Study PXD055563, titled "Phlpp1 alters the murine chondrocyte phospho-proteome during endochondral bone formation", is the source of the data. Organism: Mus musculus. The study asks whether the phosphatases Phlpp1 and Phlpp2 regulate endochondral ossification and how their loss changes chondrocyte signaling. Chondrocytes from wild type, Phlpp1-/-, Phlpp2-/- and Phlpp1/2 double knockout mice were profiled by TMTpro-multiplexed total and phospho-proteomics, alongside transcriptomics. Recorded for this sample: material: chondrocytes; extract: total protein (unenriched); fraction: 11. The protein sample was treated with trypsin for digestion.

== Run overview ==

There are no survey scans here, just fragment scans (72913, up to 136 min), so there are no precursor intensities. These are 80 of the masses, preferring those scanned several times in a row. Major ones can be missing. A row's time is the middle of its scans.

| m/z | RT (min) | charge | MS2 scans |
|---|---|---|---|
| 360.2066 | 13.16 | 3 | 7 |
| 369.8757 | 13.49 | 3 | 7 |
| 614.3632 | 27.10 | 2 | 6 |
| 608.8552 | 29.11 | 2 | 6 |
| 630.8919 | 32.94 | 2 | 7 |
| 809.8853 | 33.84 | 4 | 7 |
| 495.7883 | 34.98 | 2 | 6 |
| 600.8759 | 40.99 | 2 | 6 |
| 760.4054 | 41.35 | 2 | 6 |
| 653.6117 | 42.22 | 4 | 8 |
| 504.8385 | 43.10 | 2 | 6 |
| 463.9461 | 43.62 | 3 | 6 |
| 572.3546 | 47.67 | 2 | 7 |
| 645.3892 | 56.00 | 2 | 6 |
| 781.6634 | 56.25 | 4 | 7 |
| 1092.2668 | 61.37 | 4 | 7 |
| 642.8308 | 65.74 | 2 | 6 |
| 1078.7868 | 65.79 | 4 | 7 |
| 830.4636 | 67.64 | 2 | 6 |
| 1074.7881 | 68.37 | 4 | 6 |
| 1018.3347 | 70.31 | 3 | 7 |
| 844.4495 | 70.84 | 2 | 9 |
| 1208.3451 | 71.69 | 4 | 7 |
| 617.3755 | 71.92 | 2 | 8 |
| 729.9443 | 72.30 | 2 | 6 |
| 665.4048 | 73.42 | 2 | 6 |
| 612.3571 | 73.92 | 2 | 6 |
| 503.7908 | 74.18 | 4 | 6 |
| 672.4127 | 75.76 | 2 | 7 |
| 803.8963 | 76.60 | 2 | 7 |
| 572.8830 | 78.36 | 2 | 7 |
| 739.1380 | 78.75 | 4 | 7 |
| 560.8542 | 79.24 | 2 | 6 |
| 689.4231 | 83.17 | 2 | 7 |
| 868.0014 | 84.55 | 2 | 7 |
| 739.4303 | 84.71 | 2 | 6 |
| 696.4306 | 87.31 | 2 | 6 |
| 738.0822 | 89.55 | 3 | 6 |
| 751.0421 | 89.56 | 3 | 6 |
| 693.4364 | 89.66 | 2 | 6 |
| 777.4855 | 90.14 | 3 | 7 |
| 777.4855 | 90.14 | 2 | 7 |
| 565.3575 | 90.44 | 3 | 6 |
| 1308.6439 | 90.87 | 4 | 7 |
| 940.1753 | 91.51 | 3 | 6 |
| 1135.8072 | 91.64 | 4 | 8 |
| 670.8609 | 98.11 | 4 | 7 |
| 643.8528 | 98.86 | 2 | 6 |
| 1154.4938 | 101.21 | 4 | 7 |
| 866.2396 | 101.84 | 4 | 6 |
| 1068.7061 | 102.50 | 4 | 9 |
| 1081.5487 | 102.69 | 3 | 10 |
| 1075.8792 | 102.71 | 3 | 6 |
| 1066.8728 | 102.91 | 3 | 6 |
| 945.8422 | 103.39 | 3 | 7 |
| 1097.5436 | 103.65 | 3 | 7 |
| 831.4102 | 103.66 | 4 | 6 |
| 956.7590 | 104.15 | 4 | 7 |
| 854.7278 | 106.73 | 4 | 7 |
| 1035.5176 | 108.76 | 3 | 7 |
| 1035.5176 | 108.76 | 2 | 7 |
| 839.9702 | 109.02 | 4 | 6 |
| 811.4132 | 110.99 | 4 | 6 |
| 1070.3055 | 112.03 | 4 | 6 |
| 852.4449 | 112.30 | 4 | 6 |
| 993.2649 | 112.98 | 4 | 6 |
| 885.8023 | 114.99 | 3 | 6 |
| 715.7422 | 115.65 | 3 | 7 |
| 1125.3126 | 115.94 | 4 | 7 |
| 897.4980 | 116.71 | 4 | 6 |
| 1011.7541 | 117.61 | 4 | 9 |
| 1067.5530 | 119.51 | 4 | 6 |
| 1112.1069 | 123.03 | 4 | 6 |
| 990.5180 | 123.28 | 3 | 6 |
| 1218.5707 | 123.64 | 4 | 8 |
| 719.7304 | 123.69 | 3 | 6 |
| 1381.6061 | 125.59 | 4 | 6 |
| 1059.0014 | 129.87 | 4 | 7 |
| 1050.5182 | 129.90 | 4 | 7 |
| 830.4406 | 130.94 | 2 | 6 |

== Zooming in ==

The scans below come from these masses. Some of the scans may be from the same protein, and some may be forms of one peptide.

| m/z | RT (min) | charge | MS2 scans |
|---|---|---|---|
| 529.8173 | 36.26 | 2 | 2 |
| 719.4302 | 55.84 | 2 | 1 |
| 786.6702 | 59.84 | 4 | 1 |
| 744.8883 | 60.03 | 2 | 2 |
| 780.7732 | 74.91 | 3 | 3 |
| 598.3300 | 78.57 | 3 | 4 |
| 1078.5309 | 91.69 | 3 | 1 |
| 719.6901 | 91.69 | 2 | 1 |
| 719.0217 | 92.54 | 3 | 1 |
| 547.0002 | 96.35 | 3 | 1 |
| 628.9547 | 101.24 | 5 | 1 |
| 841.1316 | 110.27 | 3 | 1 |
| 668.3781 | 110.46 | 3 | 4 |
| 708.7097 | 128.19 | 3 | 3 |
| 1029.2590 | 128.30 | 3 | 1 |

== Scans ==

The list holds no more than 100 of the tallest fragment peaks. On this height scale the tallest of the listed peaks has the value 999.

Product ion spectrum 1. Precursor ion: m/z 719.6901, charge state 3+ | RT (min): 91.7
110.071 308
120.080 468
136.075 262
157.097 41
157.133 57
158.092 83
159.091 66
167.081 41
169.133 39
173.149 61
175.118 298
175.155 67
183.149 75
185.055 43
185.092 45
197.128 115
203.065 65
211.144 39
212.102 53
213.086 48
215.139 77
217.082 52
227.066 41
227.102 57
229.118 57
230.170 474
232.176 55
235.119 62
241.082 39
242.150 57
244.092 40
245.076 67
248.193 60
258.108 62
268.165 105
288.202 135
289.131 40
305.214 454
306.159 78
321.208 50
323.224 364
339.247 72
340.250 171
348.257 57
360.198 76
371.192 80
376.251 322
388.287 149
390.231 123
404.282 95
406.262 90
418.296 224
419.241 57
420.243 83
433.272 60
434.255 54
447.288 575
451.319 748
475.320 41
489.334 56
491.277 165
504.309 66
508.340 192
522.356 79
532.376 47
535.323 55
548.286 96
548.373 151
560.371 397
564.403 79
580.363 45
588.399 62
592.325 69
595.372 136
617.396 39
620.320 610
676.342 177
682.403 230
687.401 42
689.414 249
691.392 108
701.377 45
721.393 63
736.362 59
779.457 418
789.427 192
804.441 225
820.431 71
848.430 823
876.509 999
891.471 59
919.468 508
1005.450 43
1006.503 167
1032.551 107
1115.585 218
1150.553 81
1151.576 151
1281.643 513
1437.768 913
Explained peaks:
- 175.118: y1 +R
- 306.159: y2 +M
- 419.241: y3 +I
- 548.286: y4 +E
- 676.342: y5 +Q
- 789.427: y6 +L
- 376.251: b1 +[TMTpro]-A
- 447.288: b2 +A
- 560.371: b3 +L
- 689.414: b4 +E
- 804.441: b5 +D
- 891.471: b6 +S
- 1006.503: b7 +N[Deamidated]
- 1150.553: b9 +GS
- 158.092: y1-NH3
- 289.131: y2-NH3
- 348.257: a1
- 532.376: a3
- 305.214: intact tag
Likeliest peptide: [TMTpro]-AALEDSN[Deamidated]GSSELQEIMR picked at isotope +2 (0.90)
From: Epidermal growth factor receptor kinase substrate 8 (Eps8, Q08509)

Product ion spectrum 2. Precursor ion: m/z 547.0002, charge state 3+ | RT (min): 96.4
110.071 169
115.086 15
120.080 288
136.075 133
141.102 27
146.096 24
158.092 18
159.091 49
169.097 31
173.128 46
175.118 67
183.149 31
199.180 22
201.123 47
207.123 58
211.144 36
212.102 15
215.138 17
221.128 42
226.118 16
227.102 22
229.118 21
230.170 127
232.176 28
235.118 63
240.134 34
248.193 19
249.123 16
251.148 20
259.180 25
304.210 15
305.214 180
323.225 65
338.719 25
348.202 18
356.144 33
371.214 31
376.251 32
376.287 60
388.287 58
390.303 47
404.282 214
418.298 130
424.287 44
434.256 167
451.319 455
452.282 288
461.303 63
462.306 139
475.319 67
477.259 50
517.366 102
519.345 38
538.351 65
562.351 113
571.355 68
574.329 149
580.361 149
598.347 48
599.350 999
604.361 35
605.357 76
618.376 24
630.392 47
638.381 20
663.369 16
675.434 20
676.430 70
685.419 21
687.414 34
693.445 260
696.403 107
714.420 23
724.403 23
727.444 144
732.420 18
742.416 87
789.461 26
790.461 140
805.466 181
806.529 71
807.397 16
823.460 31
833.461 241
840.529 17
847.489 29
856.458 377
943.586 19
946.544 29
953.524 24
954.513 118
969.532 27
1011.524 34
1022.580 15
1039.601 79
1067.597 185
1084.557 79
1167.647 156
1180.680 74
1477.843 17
Explained peaks:
- 451.319: y1 +K[TMTpro]
- 580.361: y2 +E
- 693.445: y3 +L
- 806.529: y4 +I
- 943.586: y5 +H
- 452.282: b1 +[TMTpro]-F
- 599.350: b2 +F
- 696.403: b3 +P
- 833.461: b4 +H
- 946.544: b5 +I
- 562.351: y2-H2O
- 675.434: y3-H2O
- 424.287: a1
- 571.355: a2
- 805.466: a4
- 207.123: PH-CO internal
- 235.118: PH internal
- 251.148: HI internal
- 348.202: PHI internal
- 110.071: immonium H
- 120.080: immonium F
- 305.214: intact tag
Likeliest peptide: [TMTpro]-FFPHILEK[TMTpro] (0.99)
From: DNA replication complex GINS protein SLD5 (Gins4, Q99LZ3)

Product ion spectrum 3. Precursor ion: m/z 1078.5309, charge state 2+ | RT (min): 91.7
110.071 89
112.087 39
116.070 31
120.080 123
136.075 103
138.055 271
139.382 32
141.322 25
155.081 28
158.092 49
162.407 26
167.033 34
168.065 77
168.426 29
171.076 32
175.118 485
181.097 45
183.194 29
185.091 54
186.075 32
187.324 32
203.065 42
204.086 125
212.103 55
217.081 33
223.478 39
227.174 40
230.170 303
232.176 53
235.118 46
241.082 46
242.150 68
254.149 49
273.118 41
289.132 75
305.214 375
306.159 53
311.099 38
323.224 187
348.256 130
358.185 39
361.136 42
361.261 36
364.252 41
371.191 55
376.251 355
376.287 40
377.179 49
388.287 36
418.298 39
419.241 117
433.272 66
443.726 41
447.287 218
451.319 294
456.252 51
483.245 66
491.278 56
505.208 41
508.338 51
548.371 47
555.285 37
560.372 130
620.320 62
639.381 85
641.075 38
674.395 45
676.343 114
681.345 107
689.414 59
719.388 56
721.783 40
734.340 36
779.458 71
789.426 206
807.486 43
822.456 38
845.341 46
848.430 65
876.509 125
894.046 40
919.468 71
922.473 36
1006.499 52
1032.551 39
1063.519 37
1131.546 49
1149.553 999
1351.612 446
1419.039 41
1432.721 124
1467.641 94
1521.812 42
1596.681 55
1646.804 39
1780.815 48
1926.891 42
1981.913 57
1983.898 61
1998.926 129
Explained peaks:
- 175.118: y1 +R
- 306.159: y2 +M
- 419.241: y3 +I
- 676.343: y5 +QE
- 789.426: y6 +L
- 1149.553: y10
- 1351.612: y12 +SN[Deamidated]
- 376.251: b1 +[TMTpro]-A
- 447.287: b2 +A
- 560.372: b3 +L
- 689.414: b4 +E
- 1006.499: b7 +DSN[Deamidated]
- 1063.519: b8 +G
- 158.092: y1-NH3
- 289.132: y2-NH3
- 1131.546: y10-H2O
- 348.256: a1
- 361.136: GSSE internal
- 371.191: ELQ internal
- 112.087: immonium R-NH3
- 305.214: intact tag
Likeliest peptide: [TMTpro]-AALEDSN[Deamidated]GSSELQEIMR picked at isotope +1 (0.90)
From: Epidermal growth factor receptor kinase substrate 8 (Eps8, Q08509)

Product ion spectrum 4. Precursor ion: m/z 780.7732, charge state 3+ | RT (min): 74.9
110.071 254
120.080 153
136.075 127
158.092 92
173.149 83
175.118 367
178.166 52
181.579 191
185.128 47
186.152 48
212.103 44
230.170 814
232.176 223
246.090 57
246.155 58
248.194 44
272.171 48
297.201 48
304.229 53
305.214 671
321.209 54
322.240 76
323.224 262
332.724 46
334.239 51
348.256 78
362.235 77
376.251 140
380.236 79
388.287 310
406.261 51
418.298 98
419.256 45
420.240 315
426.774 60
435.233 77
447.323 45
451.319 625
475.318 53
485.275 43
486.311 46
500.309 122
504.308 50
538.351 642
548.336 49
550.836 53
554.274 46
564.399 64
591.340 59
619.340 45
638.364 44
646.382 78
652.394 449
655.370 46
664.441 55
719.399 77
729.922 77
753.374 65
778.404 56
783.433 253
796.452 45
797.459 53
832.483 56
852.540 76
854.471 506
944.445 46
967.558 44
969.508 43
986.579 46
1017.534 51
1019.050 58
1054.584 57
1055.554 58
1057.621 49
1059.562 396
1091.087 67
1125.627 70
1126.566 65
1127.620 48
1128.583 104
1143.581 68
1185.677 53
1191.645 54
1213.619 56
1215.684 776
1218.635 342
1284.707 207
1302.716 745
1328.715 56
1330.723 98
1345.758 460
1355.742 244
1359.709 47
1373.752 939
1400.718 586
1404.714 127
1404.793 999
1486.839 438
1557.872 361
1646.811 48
Explained peaks:
- 451.319: y1 +K[TMTpro]
- 538.351: y2 +S
- 652.394: y3 +N
- 783.433: y4 +M
- 854.471: y5 +A
- 967.558: y6 +I
- 1125.627: y8 +SA
- 420.240: b1 +[TMTpro]-D
- 852.540: b2 +K[TMTpro]
- 426.774: b2^2
- 500.309: b3^2 +F
- 550.836: b4^2 +T
- 1215.684: b5 +D
- 1302.716: b6 +S
- 1373.752: b7 +A
- 1486.839: b8 +I
- 1557.872: b9 +A
- 1284.707: b6-H2O
- 1355.742: b7-H2O
- 1345.758: a7
- 185.128: AI internal
- 246.090: MN internal
- 796.452: K[TMTpro]FTD internal
- 120.080: immonium F
- 305.214: intact tag
Likeliest peptide: [TMTpro]-DK[TMTpro]FTDSAIAMNSK[TMTpro] (0.99)
From: Ataxin-2-like protein (Atxn2l, Q7TQH0)

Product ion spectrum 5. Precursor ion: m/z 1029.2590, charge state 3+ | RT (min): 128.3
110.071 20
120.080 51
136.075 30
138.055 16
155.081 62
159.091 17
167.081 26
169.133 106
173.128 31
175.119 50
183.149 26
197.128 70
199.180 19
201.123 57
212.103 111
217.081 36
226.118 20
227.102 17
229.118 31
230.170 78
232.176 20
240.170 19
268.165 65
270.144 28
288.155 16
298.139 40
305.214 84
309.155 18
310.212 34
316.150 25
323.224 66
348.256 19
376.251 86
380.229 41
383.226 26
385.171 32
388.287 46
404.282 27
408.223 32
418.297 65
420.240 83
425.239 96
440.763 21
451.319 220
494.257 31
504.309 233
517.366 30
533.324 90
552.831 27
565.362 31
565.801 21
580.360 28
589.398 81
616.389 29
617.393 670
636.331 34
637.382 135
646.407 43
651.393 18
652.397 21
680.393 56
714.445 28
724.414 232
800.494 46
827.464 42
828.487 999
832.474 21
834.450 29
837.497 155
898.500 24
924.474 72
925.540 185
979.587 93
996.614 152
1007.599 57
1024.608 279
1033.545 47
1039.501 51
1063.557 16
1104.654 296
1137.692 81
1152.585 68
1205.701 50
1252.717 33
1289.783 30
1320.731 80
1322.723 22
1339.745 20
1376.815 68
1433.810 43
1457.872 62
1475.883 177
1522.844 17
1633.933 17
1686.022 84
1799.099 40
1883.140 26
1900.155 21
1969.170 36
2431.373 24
Explained peaks:
- 451.319: y1 +K[TMTpro]
- 580.360: y2 +E
- 637.382: y3 +G
- 724.414: y4 +S
- 837.497: y5 +L
- 1007.599: y7 +GI
- 1104.654: y8 +P
- 552.831: y8^2
- 1205.701: y9 +T
- 1320.731: y10 +D
- 1433.810: y11 +I
- 1633.933: y13 +SI
- 376.251: b1 +[TMTpro]-A
- 504.309: b2 +Q
- 617.393: b3 +L
- 714.445: b4 +P
- 828.487: b5 +N
- 925.540: b6 +P
- 1024.608: b7 +V
- 1137.692: b8 +L
- 1252.717: b9 +D
- 1339.745: b10 +S
- 1322.723: b10-NH3
- 1522.844: b12-NH3
- 2431.373: b21-H2O
- 348.256: a1
- 589.398: a3
- 800.494: a5
- 996.614: a7
- 155.081: PG internal
- 169.133: PV-CO internal
- 173.128: SI-CO internal
- 197.128: PV internal
- 201.123: SI internal
- 212.103: PN internal
- 217.081: DT internal
- 229.118: LD internal
- 268.165: PGI internal
- 270.144: SIS-H2O internal
- 288.155: SIS internal
- 298.139: LDS-H2O internal
- 309.155: PNP internal
- 310.212: PVL internal
- 316.150: LDS internal
- 408.223: PNPV internal
- 425.239: PVLD internal
- 636.331: PNPVLD internal
- 305.214: intact tag
Likeliest peptide: [TMTpro]-AQLPNPVLDSISIIDTPGILSGEK[TMTpro] (0.99)
From: EH domain-containing protein 1 (Ehd1, Q9WVK4)

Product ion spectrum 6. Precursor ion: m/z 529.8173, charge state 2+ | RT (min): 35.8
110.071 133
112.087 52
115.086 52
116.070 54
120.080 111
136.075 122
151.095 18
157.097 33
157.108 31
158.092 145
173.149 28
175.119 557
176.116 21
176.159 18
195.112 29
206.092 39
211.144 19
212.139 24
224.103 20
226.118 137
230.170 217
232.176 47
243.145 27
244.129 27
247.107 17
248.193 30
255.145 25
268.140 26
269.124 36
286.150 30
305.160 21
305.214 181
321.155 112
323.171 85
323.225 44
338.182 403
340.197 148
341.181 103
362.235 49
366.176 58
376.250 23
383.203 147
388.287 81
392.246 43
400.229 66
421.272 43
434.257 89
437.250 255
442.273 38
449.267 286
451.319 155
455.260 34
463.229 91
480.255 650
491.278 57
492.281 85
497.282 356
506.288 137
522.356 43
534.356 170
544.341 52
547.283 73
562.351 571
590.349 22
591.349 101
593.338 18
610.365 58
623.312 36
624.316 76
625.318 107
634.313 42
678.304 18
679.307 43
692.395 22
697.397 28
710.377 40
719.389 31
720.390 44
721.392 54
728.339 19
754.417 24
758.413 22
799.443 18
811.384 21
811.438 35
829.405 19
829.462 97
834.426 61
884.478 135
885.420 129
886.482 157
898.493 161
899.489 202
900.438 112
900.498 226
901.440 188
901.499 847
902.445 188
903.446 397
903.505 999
Explained peaks:
- 175.119: y1 +R
- 400.229: y3 +PQ
- 497.282: y4 +P
- 610.365: y5 +L
- 697.397: y6 +S
- 362.235: b1 +[TMTpro]-G
- 449.267: b2 +S
- 562.351: b3 +L
- 157.108: y1-H2O
- 158.092: y1-NH3
- 286.150: y2-NH3
- 383.203: y3-NH3
- 480.255: y4-NH3
- 593.338: y5-NH3
- 340.197: y6-H2O^2
- 544.341: b3-H2O
- 421.272: a2
- 534.356: a3
- 323.171: PPQ internal
- 112.087: immonium R-NH3
- 305.214: intact tag
Likeliest peptide: [TMTpro]-GSLPPQR (0.95)
From: Ataxin-2-like protein (Atxn2l, Q7TQH0)

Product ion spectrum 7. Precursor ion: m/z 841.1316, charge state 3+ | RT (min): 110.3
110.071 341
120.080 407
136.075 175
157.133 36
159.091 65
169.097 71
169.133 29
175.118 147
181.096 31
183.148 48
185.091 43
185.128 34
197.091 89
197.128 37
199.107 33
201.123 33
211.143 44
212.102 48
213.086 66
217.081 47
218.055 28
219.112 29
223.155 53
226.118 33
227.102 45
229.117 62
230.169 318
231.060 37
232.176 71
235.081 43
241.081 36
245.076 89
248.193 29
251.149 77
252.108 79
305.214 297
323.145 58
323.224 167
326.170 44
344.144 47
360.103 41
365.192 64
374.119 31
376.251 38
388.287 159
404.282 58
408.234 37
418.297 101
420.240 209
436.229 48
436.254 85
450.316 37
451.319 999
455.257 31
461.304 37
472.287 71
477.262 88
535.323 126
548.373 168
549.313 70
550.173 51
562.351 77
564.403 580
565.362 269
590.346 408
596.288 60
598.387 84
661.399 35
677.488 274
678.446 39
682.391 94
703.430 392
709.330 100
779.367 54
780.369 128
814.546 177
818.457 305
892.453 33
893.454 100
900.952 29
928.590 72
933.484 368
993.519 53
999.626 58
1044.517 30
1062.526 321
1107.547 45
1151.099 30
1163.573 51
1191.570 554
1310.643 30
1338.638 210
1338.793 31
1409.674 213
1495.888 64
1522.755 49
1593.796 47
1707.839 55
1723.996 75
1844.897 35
Explained peaks:
- 451.319: y1 +K[TMTpro]
- 564.403: y2 +I
- 677.488: y3 +L
- 814.546: y4 +H
- 928.590: y5 +N
- 999.626: y6 +A
- 420.240: b1 +[TMTpro]-D
- 477.262: b2 +G
- 590.346: b3 +L
- 703.430: b4 +L
- 818.457: b5 +D
- 933.484: b6 +D
- 1062.526: b7 +E
- 1191.570: b8 +E
- 1338.638: b9 +F
- 1409.674: b10 +A
- 1522.755: b11 +L
- 1593.796: b12 +A
- 1707.839: b13 +N
- 1844.897: b14 +H
- 1044.517: b7-H2O
- 562.351: a3
- 1163.573: a8
- 1310.643: a9
- 157.133: AL-CO internal
- 185.128: AL internal
- 201.123: LD-CO internal
- 217.081: DE-CO internal
- 219.112: FA internal
- 223.155: HL-CO internal
- 229.117: LD internal
- 231.060: DD internal
- 245.076: DE internal
- 251.149: HL internal
- 252.108: NH internal
- 323.145: ANH internal
- 344.144: LDD internal
- 360.103: DDE internal
- 365.192: NHL internal
- 374.119: DEE internal
- 436.229: LANH internal
- 110.071: immonium H
- 120.080: immonium F
- 305.214: intact tag
Likeliest peptide: [TMTpro]-DGLLDDEEFALANHLIK[TMTpro] (0.99)
From: EH domain-containing protein 1 (Ehd1, Q9WVK4)

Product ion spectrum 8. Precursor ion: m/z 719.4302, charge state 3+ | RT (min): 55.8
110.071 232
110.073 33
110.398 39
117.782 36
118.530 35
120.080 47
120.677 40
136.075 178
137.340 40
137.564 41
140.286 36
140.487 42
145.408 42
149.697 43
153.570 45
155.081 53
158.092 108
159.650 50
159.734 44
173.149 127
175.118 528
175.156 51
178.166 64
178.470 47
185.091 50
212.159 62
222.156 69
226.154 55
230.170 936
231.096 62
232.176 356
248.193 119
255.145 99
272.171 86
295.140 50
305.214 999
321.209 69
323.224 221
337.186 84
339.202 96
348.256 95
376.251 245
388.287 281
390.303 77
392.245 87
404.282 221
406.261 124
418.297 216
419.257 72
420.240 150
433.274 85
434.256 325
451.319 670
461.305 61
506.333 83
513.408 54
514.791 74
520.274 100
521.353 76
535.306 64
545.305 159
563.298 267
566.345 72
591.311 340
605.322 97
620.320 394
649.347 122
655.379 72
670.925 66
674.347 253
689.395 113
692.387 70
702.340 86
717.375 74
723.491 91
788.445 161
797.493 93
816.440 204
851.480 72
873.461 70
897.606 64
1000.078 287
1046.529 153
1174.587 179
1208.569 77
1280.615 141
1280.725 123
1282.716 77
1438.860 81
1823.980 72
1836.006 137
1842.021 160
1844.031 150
Explained peaks:
- 451.319: y1 +K[TMTpro]
- 670.925: y6^2
- 797.493: y9^2 +GPV
- 434.256: b1 +[TMTpro]-E
- 563.298: b2 +E
- 620.320: b3 +G
- 717.375: b4 +P
- 816.440: b5 +V
- 1046.529: b7 +TE
- 1174.587: b8 +Q
- 406.261: a1
- 535.306: a2
- 788.445: a5
- 305.214: intact tag
Likeliest peptide: [TMTpro]-EEGPVTEQVK[TMTpro]K[TMTpro] (0.99)
From: Ataxin-2-like protein (Atxn2l, Q7TQH0)

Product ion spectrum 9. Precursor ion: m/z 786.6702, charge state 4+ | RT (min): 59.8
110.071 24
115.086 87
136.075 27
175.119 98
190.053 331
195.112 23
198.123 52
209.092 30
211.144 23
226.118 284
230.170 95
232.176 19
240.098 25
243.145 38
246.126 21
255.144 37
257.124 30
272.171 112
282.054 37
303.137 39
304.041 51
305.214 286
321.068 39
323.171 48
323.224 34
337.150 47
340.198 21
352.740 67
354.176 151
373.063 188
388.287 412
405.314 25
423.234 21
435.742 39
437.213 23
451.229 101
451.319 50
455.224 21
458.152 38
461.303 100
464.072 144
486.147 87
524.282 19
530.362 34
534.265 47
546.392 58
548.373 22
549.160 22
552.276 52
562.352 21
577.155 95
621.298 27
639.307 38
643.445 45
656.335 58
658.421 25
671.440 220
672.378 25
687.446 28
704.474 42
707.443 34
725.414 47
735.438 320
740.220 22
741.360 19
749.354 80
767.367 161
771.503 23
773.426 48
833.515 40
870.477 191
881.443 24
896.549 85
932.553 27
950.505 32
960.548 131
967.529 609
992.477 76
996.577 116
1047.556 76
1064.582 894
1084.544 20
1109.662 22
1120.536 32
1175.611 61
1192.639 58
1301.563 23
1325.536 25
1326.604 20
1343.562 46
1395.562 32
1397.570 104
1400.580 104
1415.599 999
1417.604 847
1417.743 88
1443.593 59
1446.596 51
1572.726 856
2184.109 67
Explained peaks:
- 175.119: y1 +R
- 672.378: y6
- 773.426: y7 +T
- 870.477: y8 +P
- 435.742: y8^2
- 967.529: y9 +P
- 1064.582: y10 +P
- 1192.639: y11 +Q
- 1417.743: y13 +PQ
- 2184.109: y20
- 190.053: b1 +[Acetyl]-M[Oxidation]
- 303.137: b2 +L
- 735.438: b3 +K[TMTpro]
- 960.548: b5 +PQ
- 950.505: y9-NH3
- 1047.556: y10-NH3
- 524.282: y10-NH3^2
- 1175.611: y11-NH3
- 671.440: b3-CH4SO
- 896.549: b5-CH4SO
- 707.443: a3
- 932.553: a5
- 323.171: PQP internal
- 354.176: PQQ internal
- 451.229: QPPQ internal
- 455.224: PQQT internal
- 552.276: PPQQT internal
- 639.307: PPQQTS internal
- 643.445: LK[TMTpro]P internal
- 658.421: K[TMTpro]PQ internal
- 771.503: LK[TMTpro]PQ internal
- 305.214: intact tag
Likeliest peptide: [Acetyl]-M[Oxidation]LK[TMTpro]PQPPQQTSQPQQPPPTQQAVAR (0.99)
From: Ataxin-2-like protein (Atxn2l, Q7TQH0)

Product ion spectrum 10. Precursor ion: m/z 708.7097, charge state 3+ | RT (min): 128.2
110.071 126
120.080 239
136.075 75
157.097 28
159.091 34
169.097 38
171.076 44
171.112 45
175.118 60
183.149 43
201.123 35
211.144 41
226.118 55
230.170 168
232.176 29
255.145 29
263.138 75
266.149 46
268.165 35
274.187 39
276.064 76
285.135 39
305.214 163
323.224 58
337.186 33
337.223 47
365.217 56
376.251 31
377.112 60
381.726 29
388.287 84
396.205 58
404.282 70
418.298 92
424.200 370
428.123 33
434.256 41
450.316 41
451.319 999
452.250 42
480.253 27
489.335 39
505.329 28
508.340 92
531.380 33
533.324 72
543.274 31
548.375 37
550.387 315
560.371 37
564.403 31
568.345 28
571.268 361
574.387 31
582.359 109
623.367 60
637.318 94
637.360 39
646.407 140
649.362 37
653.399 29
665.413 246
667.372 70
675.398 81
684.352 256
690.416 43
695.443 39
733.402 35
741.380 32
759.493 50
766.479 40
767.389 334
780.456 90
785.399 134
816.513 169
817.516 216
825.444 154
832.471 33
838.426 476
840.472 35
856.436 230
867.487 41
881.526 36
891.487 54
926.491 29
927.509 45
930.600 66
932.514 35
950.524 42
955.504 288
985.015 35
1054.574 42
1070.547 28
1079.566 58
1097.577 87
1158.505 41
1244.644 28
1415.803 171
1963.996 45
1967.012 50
Explained peaks:
- 451.319: y1 +K[TMTpro]
- 550.387: y2 +V
- 665.413: y3 +D
- 825.444: y4 +C[Carbamidomethyl]
- 926.491: y5 +T
- 1070.547: y7 +GS
- 424.200: b3 +[Acetyl]-MLH
- 571.268: b4 +F
- 684.352: b5 +L
- 785.399: b6 +T
- 856.436: b7 +A
- 955.504: b8 +V
- 1054.574: b9 +V
- 767.389: b6-H2O
- 838.426: b7-H2O
- 396.205: a3
- 543.274: a4
- 927.509: a8
- 157.097: VG internal
- 171.112: AV internal
- 276.064: C[Carbamidomethyl]D internal
- 285.135: HF internal
- 377.112: TC[Carbamidomethyl]D internal
- 110.071: immonium H
- 120.080: immonium F
- 305.214: intact tag
Likeliest peptide: [Acetyl]-MLHFLTAVVGSTC[Carbamidomethyl]DVK[TMTpro] (0.99)
From: Ataxin-2-like protein (Atxn2l, Q7TQH0)

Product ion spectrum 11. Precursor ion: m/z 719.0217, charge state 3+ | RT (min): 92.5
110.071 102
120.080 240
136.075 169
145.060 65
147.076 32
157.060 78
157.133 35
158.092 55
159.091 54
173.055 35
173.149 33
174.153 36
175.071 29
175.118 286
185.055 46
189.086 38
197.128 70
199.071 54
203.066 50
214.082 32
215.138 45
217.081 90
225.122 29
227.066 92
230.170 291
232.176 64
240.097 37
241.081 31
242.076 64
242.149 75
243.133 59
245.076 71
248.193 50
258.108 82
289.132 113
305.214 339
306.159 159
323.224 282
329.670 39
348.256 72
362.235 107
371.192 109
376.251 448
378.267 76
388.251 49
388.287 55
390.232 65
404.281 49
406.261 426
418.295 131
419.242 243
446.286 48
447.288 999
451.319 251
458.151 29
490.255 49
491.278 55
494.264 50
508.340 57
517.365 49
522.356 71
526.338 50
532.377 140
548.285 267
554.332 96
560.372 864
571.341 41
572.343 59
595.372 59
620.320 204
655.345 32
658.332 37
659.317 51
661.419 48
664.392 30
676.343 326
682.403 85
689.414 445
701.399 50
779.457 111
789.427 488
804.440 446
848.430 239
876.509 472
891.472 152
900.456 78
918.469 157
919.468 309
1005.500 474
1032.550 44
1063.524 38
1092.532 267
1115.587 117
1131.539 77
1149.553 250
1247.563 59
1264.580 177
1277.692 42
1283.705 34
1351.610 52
Explained peaks:
- 175.118: y1 +R
- 306.159: y2 +M
- 419.242: y3 +I
- 548.285: y4 +E
- 676.343: y5 +Q
- 789.427: y6 +L
- 918.469: y7 +E
- 1005.500: y8 +S
- 1092.532: y9 +S
- 1149.553: y10 +G
- 1264.580: y11 +N[Deamidated]
- 1351.610: y12 +S
- 376.251: b1 +[TMTpro]-A
- 447.288: b2 +A
- 560.372: b3 +L
- 689.414: b4 +E
- 804.440: b5 +D
- 891.472: b6 +S
- 1063.524: b8 +N[Deamidated]G
- 158.092: y1-NH3
- 289.132: y2-NH3
- 658.332: y5-H2O
- 659.317: y5-NH3
- 329.670: y5-H2O^2
- 900.456: y7-H2O
- 1131.539: y10-H2O
- 1247.563: y11-NH3
- 348.256: a1
- 532.377: a3
- 661.419: a4
- 145.060: GS internal
- 147.076: SS-CO internal
- 157.060: SS-H2O internal
- 173.055: N[Deamidated]G internal
- 175.071: SS internal
- 185.055: DS-H2O internal
- 189.086: SE-CO internal
- 199.071: SE-H2O internal
- 203.066: DS internal
- 215.138: LE-CO internal
- 217.081: SE internal
- 225.122: LE-H2O internal
- 227.066: ED-H2O internal
- 240.097: QE-H2O internal
- 242.149: LQ internal
- 243.133: LE internal
- 245.076: ED internal
- 258.108: QE internal
- 371.192: ELQ internal
- 305.214: intact tag
Likeliest peptide: [TMTpro]-AALEDSN[Deamidated]GSSELQEIMR (0.99)
From: Epidermal growth factor receptor kinase substrate 8 (Eps8, Q08509)

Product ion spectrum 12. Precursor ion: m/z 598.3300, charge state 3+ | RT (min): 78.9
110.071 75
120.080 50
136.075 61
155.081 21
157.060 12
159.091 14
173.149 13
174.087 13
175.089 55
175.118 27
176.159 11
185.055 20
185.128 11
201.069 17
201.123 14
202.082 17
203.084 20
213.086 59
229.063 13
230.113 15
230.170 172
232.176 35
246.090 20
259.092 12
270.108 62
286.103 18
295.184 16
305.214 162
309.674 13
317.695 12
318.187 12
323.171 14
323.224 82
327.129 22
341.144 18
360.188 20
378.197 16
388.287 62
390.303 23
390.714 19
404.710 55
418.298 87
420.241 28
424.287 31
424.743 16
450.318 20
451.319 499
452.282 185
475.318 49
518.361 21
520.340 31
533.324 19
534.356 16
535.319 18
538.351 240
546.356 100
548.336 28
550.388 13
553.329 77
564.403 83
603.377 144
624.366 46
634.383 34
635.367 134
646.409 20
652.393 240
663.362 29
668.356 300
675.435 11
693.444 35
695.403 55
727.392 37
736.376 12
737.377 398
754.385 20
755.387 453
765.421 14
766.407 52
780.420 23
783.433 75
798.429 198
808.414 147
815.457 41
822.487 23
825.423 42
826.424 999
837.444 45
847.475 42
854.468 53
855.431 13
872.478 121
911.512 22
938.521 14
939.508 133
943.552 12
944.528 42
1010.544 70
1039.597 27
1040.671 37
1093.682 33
Against scan 4, the neutral mass is about 547.33 Da lighter. Recurring here: scan 4's y1, y2, y3, y4 and y5. Moved by the same mass: that scan's b5 to 668.356 (b3 here), b6 to 755.387 (b4 here), b7 to 826.424 (b5 here), b8 to 939.508 (b6 here), b9 to 1010.544 (b7 here).
Explained peaks:
- 451.319: y1 +K[TMTpro]
- 538.351: y2 +S
- 652.393: y3 +N
- 783.433: y4 +M
- 854.468: y5 +A
- 452.282: b1 +[TMTpro]-F
- 553.329: b2 +T
- 668.356: b3 +D
- 755.387: b4 +S
- 826.424: b5 +A
- 939.508: b6 +I
- 1010.544: b7 +A
- 520.340: y2-H2O
- 634.383: y3-H2O
- 635.367: y3-NH3
- 317.695: y3-H2O^2
- 318.187: y3-NH3^2
- 765.421: y4-H2O
- 766.407: y4-NH3
- 837.444: y5-NH3
- 535.319: b2-H2O
- 737.377: b4-H2O
- 808.414: b5-H2O
- 424.287: a1
- 727.392: a4
- 798.429: a5
- 911.512: a6
- 174.087: NS-CO internal
- 175.089: AM-CO internal
- 185.128: AI internal
- 202.082: NS internal
- 203.084: AM internal
- 246.090: MN internal
- 120.080: immonium F
- 305.214: intact tag
Likeliest peptide: [TMTpro]-FTDSAIAMNSK[TMTpro] (0.99)
From: Ataxin-2-like protein (Atxn2l, Q7TQH0)

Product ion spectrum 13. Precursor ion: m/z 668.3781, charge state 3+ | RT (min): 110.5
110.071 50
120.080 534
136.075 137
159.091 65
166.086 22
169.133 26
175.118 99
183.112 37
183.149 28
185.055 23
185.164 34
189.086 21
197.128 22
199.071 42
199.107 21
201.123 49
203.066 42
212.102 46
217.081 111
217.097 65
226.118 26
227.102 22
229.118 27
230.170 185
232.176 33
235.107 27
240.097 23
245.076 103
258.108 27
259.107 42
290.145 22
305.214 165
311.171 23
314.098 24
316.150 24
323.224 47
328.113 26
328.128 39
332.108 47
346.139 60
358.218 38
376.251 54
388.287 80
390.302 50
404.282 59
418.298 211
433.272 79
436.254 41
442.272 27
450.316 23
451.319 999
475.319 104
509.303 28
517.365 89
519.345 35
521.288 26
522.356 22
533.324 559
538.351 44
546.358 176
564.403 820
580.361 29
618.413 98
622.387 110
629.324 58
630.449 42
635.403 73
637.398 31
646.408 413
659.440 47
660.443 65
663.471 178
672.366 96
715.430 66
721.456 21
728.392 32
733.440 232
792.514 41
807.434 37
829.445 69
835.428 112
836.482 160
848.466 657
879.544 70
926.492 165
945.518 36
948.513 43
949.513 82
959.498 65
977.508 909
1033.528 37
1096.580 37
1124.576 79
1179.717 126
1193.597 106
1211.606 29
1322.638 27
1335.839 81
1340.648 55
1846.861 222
Explained peaks:
- 451.319: y1 +K[TMTpro]
- 564.403: y2 +I
- 663.471: y3 +V
- 792.514: y4 +E
- 879.544: y5 +S
- 418.298: b1 +[TMTpro]-L
- 533.324: b2 +D
- 646.408: b3 +I
- 733.440: b4 +S
- 848.466: b5 +D
- 977.508: b6 +E
- 1124.576: b7 +F
- 1211.606: b8 +S
- 1340.648: b9 +E
- 715.430: b4-H2O
- 959.498: b6-H2O
- 1193.597: b8-H2O
- 1322.638: b9-H2O
- 390.302: a1
- 618.413: a3
- 949.513: a6
- 1096.580: a7
- 183.112: IS-H2O internal
- 185.055: SD-H2O internal
- 189.086: SE-CO internal
- 199.071: SE-H2O internal
- 201.123: IS internal
- 203.066: SD internal
- 217.081: SE internal
- 217.097: FS-H2O internal
- 229.118: DI internal
- 235.107: FS internal
- 245.076: DE internal
- 314.098: SDE-H2O internal
- 316.150: DIS internal
- 332.108: SDE internal
- 120.080: immonium F
- 305.214: intact tag
Likeliest peptide: [TMTpro]-LDISDEFSEVIK[TMTpro] (0.99)
From: EH domain-containing protein 1 (Ehd1, Q9WVK4) (or a close relative)

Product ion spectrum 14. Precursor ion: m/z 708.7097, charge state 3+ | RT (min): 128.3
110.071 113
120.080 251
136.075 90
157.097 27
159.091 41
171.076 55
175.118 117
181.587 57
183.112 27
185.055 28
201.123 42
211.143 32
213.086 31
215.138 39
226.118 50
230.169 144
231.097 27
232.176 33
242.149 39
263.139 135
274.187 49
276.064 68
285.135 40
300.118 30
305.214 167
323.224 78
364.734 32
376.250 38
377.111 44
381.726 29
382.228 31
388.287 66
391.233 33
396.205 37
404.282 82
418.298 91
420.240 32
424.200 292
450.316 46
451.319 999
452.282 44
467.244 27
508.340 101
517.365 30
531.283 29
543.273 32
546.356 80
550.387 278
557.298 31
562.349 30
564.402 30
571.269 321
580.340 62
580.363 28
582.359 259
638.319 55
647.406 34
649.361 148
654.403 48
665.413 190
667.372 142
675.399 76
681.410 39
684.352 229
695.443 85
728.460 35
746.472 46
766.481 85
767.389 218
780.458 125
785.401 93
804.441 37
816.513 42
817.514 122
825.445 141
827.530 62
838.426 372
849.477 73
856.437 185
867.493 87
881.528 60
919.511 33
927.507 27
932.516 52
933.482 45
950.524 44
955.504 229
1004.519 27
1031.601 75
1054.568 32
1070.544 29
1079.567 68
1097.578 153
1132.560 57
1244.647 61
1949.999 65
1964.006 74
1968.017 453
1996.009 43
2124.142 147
The same precursor as scan 10 and at about the same time. Shared peaks include that scan's b7, b8, b9, y1, y2, y3, y4 and y7.
Explained peaks:
- 451.319: y1 +K[TMTpro]
- 550.387: y2 +V
- 665.413: y3 +D
- 825.445: y4 +C[Carbamidomethyl]
- 1070.544: y7 +GST
- 424.200: b3 +[Acetyl]-MLH
- 571.269: b4 +F
- 684.352: b5 +L
- 785.401: b6 +T
- 856.437: b7 +A
- 955.504: b8 +V
- 1054.568: b9 +V
- 647.406: y3-H2O
- 767.389: b6-H2O
- 838.426: b7-H2O
- 396.205: a3
- 543.273: a4
- 927.507: a8
- 157.097: VG internal
- 215.138: LT internal
- 276.064: C[Carbamidomethyl]D internal
- 285.135: HF internal
- 377.111: TC[Carbamidomethyl]D internal
- 110.071: immonium H
- 120.080: immonium F
- 305.214: intact tag
Likeliest peptide: [Acetyl]-MLHFLTAVVGSTC[Carbamidomethyl]DVK[TMTpro] (0.99)
From: Ataxin-2-like protein (Atxn2l, Q7TQH0)

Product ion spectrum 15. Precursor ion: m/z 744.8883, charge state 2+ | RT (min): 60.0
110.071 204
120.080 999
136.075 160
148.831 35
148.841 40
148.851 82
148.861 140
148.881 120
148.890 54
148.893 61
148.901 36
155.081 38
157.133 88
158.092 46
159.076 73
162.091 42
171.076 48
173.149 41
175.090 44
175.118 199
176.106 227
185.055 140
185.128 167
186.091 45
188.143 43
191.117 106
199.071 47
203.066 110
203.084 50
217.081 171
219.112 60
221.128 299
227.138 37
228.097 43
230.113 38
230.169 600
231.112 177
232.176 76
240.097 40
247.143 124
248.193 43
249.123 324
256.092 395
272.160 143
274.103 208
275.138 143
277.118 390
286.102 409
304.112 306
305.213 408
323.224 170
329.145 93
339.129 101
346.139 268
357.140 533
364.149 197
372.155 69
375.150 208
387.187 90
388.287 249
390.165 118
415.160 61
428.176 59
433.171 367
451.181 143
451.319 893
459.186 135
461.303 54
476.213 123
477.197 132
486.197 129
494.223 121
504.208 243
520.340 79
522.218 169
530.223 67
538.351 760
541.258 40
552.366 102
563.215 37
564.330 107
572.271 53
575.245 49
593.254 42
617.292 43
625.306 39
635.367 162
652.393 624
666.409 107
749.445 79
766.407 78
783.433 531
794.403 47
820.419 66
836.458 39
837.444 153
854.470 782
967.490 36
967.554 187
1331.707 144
Relative to scan 12, the neutral mass is about 304.21 Da lighter. Recurring here: scan 12's y1, y2, y3, y4 and y5. Moved by the same mass: that scan's b2 to 249.123, b3 to 364.149, b4 to 451.181, b5 to 522.218.
Explained peaks:
- 451.319: y1 +K[TMTpro]
- 538.351: y2 +S
- 652.393: y3 +N
- 783.433: y4 +M
- 854.470: y5 +A
- 967.554: y6 +I
- 249.123: b2 +FT
- 364.149: b3 +D
- 451.181: b4 +S
- 522.218: b5 +A
- 520.340: y2-H2O
- 635.367: y3-NH3
- 766.407: y4-NH3
- 836.458: y5-H2O
- 837.444: y5-NH3
- 231.112: b2-H2O
- 346.139: b3-H2O
- 433.171: b4-H2O
- 504.208: b5-H2O
- 617.292: b6-H2O
- 221.128: a2
- 494.223: a5
- 157.133: AI-CO internal
- 159.076: SA internal
- 175.090: AM-CO internal
- 185.055: DS-H2O internal
- 185.128: AI internal
- 199.071: TD-H2O internal
- 203.066: DS internal
- 203.084: AM internal
- 217.081: TD internal
- 256.092: DSA-H2O internal
- 272.160: SAI internal
- 274.103: DSA internal
- 286.102: TDS-H2O internal
- 304.112: TDS internal
- 375.150: TDSA internal
- 387.187: DSAI internal
- 120.080: immonium F
- 305.213: intact tag
Likeliest peptide: FTDSAIAMNSK[TMTpro] (0.99)
From: Ataxin-2-like protein (Atxn2l, Q7TQH0)

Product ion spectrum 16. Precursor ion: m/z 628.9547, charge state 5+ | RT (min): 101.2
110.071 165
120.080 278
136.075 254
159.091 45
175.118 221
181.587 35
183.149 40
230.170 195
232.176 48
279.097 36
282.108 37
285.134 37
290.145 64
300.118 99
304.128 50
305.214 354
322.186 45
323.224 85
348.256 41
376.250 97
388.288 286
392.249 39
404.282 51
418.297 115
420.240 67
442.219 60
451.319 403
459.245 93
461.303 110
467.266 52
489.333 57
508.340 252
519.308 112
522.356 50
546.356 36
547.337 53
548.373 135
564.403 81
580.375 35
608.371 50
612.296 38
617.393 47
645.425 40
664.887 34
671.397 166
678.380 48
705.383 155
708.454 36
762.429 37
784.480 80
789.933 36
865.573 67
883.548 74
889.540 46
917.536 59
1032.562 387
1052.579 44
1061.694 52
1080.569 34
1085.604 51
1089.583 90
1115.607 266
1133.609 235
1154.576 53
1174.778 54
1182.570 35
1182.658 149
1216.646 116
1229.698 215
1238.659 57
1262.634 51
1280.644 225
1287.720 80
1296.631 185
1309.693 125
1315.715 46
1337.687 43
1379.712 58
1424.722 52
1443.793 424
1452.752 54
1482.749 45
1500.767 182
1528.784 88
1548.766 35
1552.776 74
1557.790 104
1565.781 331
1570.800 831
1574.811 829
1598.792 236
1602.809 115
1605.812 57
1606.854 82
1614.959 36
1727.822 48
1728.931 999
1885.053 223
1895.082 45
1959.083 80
Explained peaks:
- 175.118: y1 +R
- 322.186: y2 +F
- 459.245: y3 +H
- 671.397: y5 +LV
- 784.480: y6 +L
- 883.548: y7 +V
- 1085.604: y9 +SD
- 1182.658: y10 +P
- 1614.959: y11 +K[TMTpro]
- 705.383: b3 +[TMTpro]-RED
- 917.536: b5 +IV
- 1032.562: b6 +D
- 1133.609: b7 +T
- 1280.644: b8 +M[Oxidation]
- 1379.712: b9 +V
- 1959.083: b11 +FK[TMTpro]
- 442.219: y3-NH3
- 1115.607: b7-H2O
- 1216.646: b8-CH4SO
- 1262.634: b8-H2O
- 1315.715: b9-CH4SO
- 1895.082: b11-CH4SO
- 889.540: a5
- 282.108: PSD-H2O internal
- 300.118: PSD internal
- 617.393: K[TMTpro]PS internal
- 110.071: immonium H
- 120.080: immonium F
- 305.214: intact tag
Likeliest peptide: [TMTpro]-REDIVDTM[Oxidation]VFK[TMTpro]PSDVLLVHFR (0.99)
From: Ataxin-2-like protein (Atxn2l, Q7TQH0)

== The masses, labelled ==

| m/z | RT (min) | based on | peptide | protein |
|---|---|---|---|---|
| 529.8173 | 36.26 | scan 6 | [TMTpro]-GSLPPQR | Atxn2l |
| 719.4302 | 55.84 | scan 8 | [TMTpro]-EEGPVTEQVK[TMTpro]K[TMTpro] | Atxn2l |
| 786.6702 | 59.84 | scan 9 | [Acetyl]-M[Oxidation]LK[TMTpro]PQPPQQTSQPQQPPPTQQAVAR | Atxn2l |
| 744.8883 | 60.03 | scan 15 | FTDSAIAMNSK[TMTpro] | Atxn2l |
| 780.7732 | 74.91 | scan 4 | [TMTpro]-DK[TMTpro]FTDSAIAMNSK[TMTpro] | Atxn2l |
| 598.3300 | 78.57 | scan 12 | [TMTpro]-FTDSAIAMNSK[TMTpro] | Atxn2l |
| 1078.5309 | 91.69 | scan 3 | [TMTpro]-AALEDSN[Deamidated]GSSELQEIMR picked at isotope +1 | Eps8 |
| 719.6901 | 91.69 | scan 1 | [TMTpro]-AALEDSN[Deamidated]GSSELQEIMR picked at isotope +2 | Eps8 |
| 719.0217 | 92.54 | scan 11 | [TMTpro]-AALEDSN[Deamidated]GSSELQEIMR | Eps8 |
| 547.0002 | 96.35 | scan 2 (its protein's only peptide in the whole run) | [TMTpro]-FFPHILEK[TMTpro] | Gins4 (rests on one peptide) |
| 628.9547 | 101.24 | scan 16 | [TMTpro]-REDIVDTM[Oxidation]VFK[TMTpro]PSDVLLVHFR | Atxn2l |
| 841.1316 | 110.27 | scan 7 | [TMTpro]-DGLLDDEEFALANHLIK[TMTpro] | Ehd1 |
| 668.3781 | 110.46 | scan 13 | [TMTpro]-LDISDEFSEVIK[TMTpro] | Ehd1 (or a close relative) |
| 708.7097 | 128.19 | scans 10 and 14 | [Acetyl]-MLHFLTAVVGSTC[Carbamidomethyl]DVK[TMTpro] | Atxn2l |
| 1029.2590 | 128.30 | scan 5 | [TMTpro]-AQLPNPVLDSISIIDTPGILSGEK[TMTpro] | Ehd1 |

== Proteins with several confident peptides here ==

- Scans 4, 6, 8, 9, 10, 12, 14, 15 and 16: 7 peptides of Ataxin-2-like protein (Atxn2l, Q7TQH0). These scans cover residues 1-25, 121-136, 174-194, 204-216, 649-659 and 752-758 of its 1049 residues.
- Scans 5, 7 and 13: 3 peptides of EH domain-containing protein 1 (Ehd1, Q9WVK4). These scans cover residues 139-162, 194-205 and 493-509 of its 534 residues. 1 of the peptides could also come from a close relative.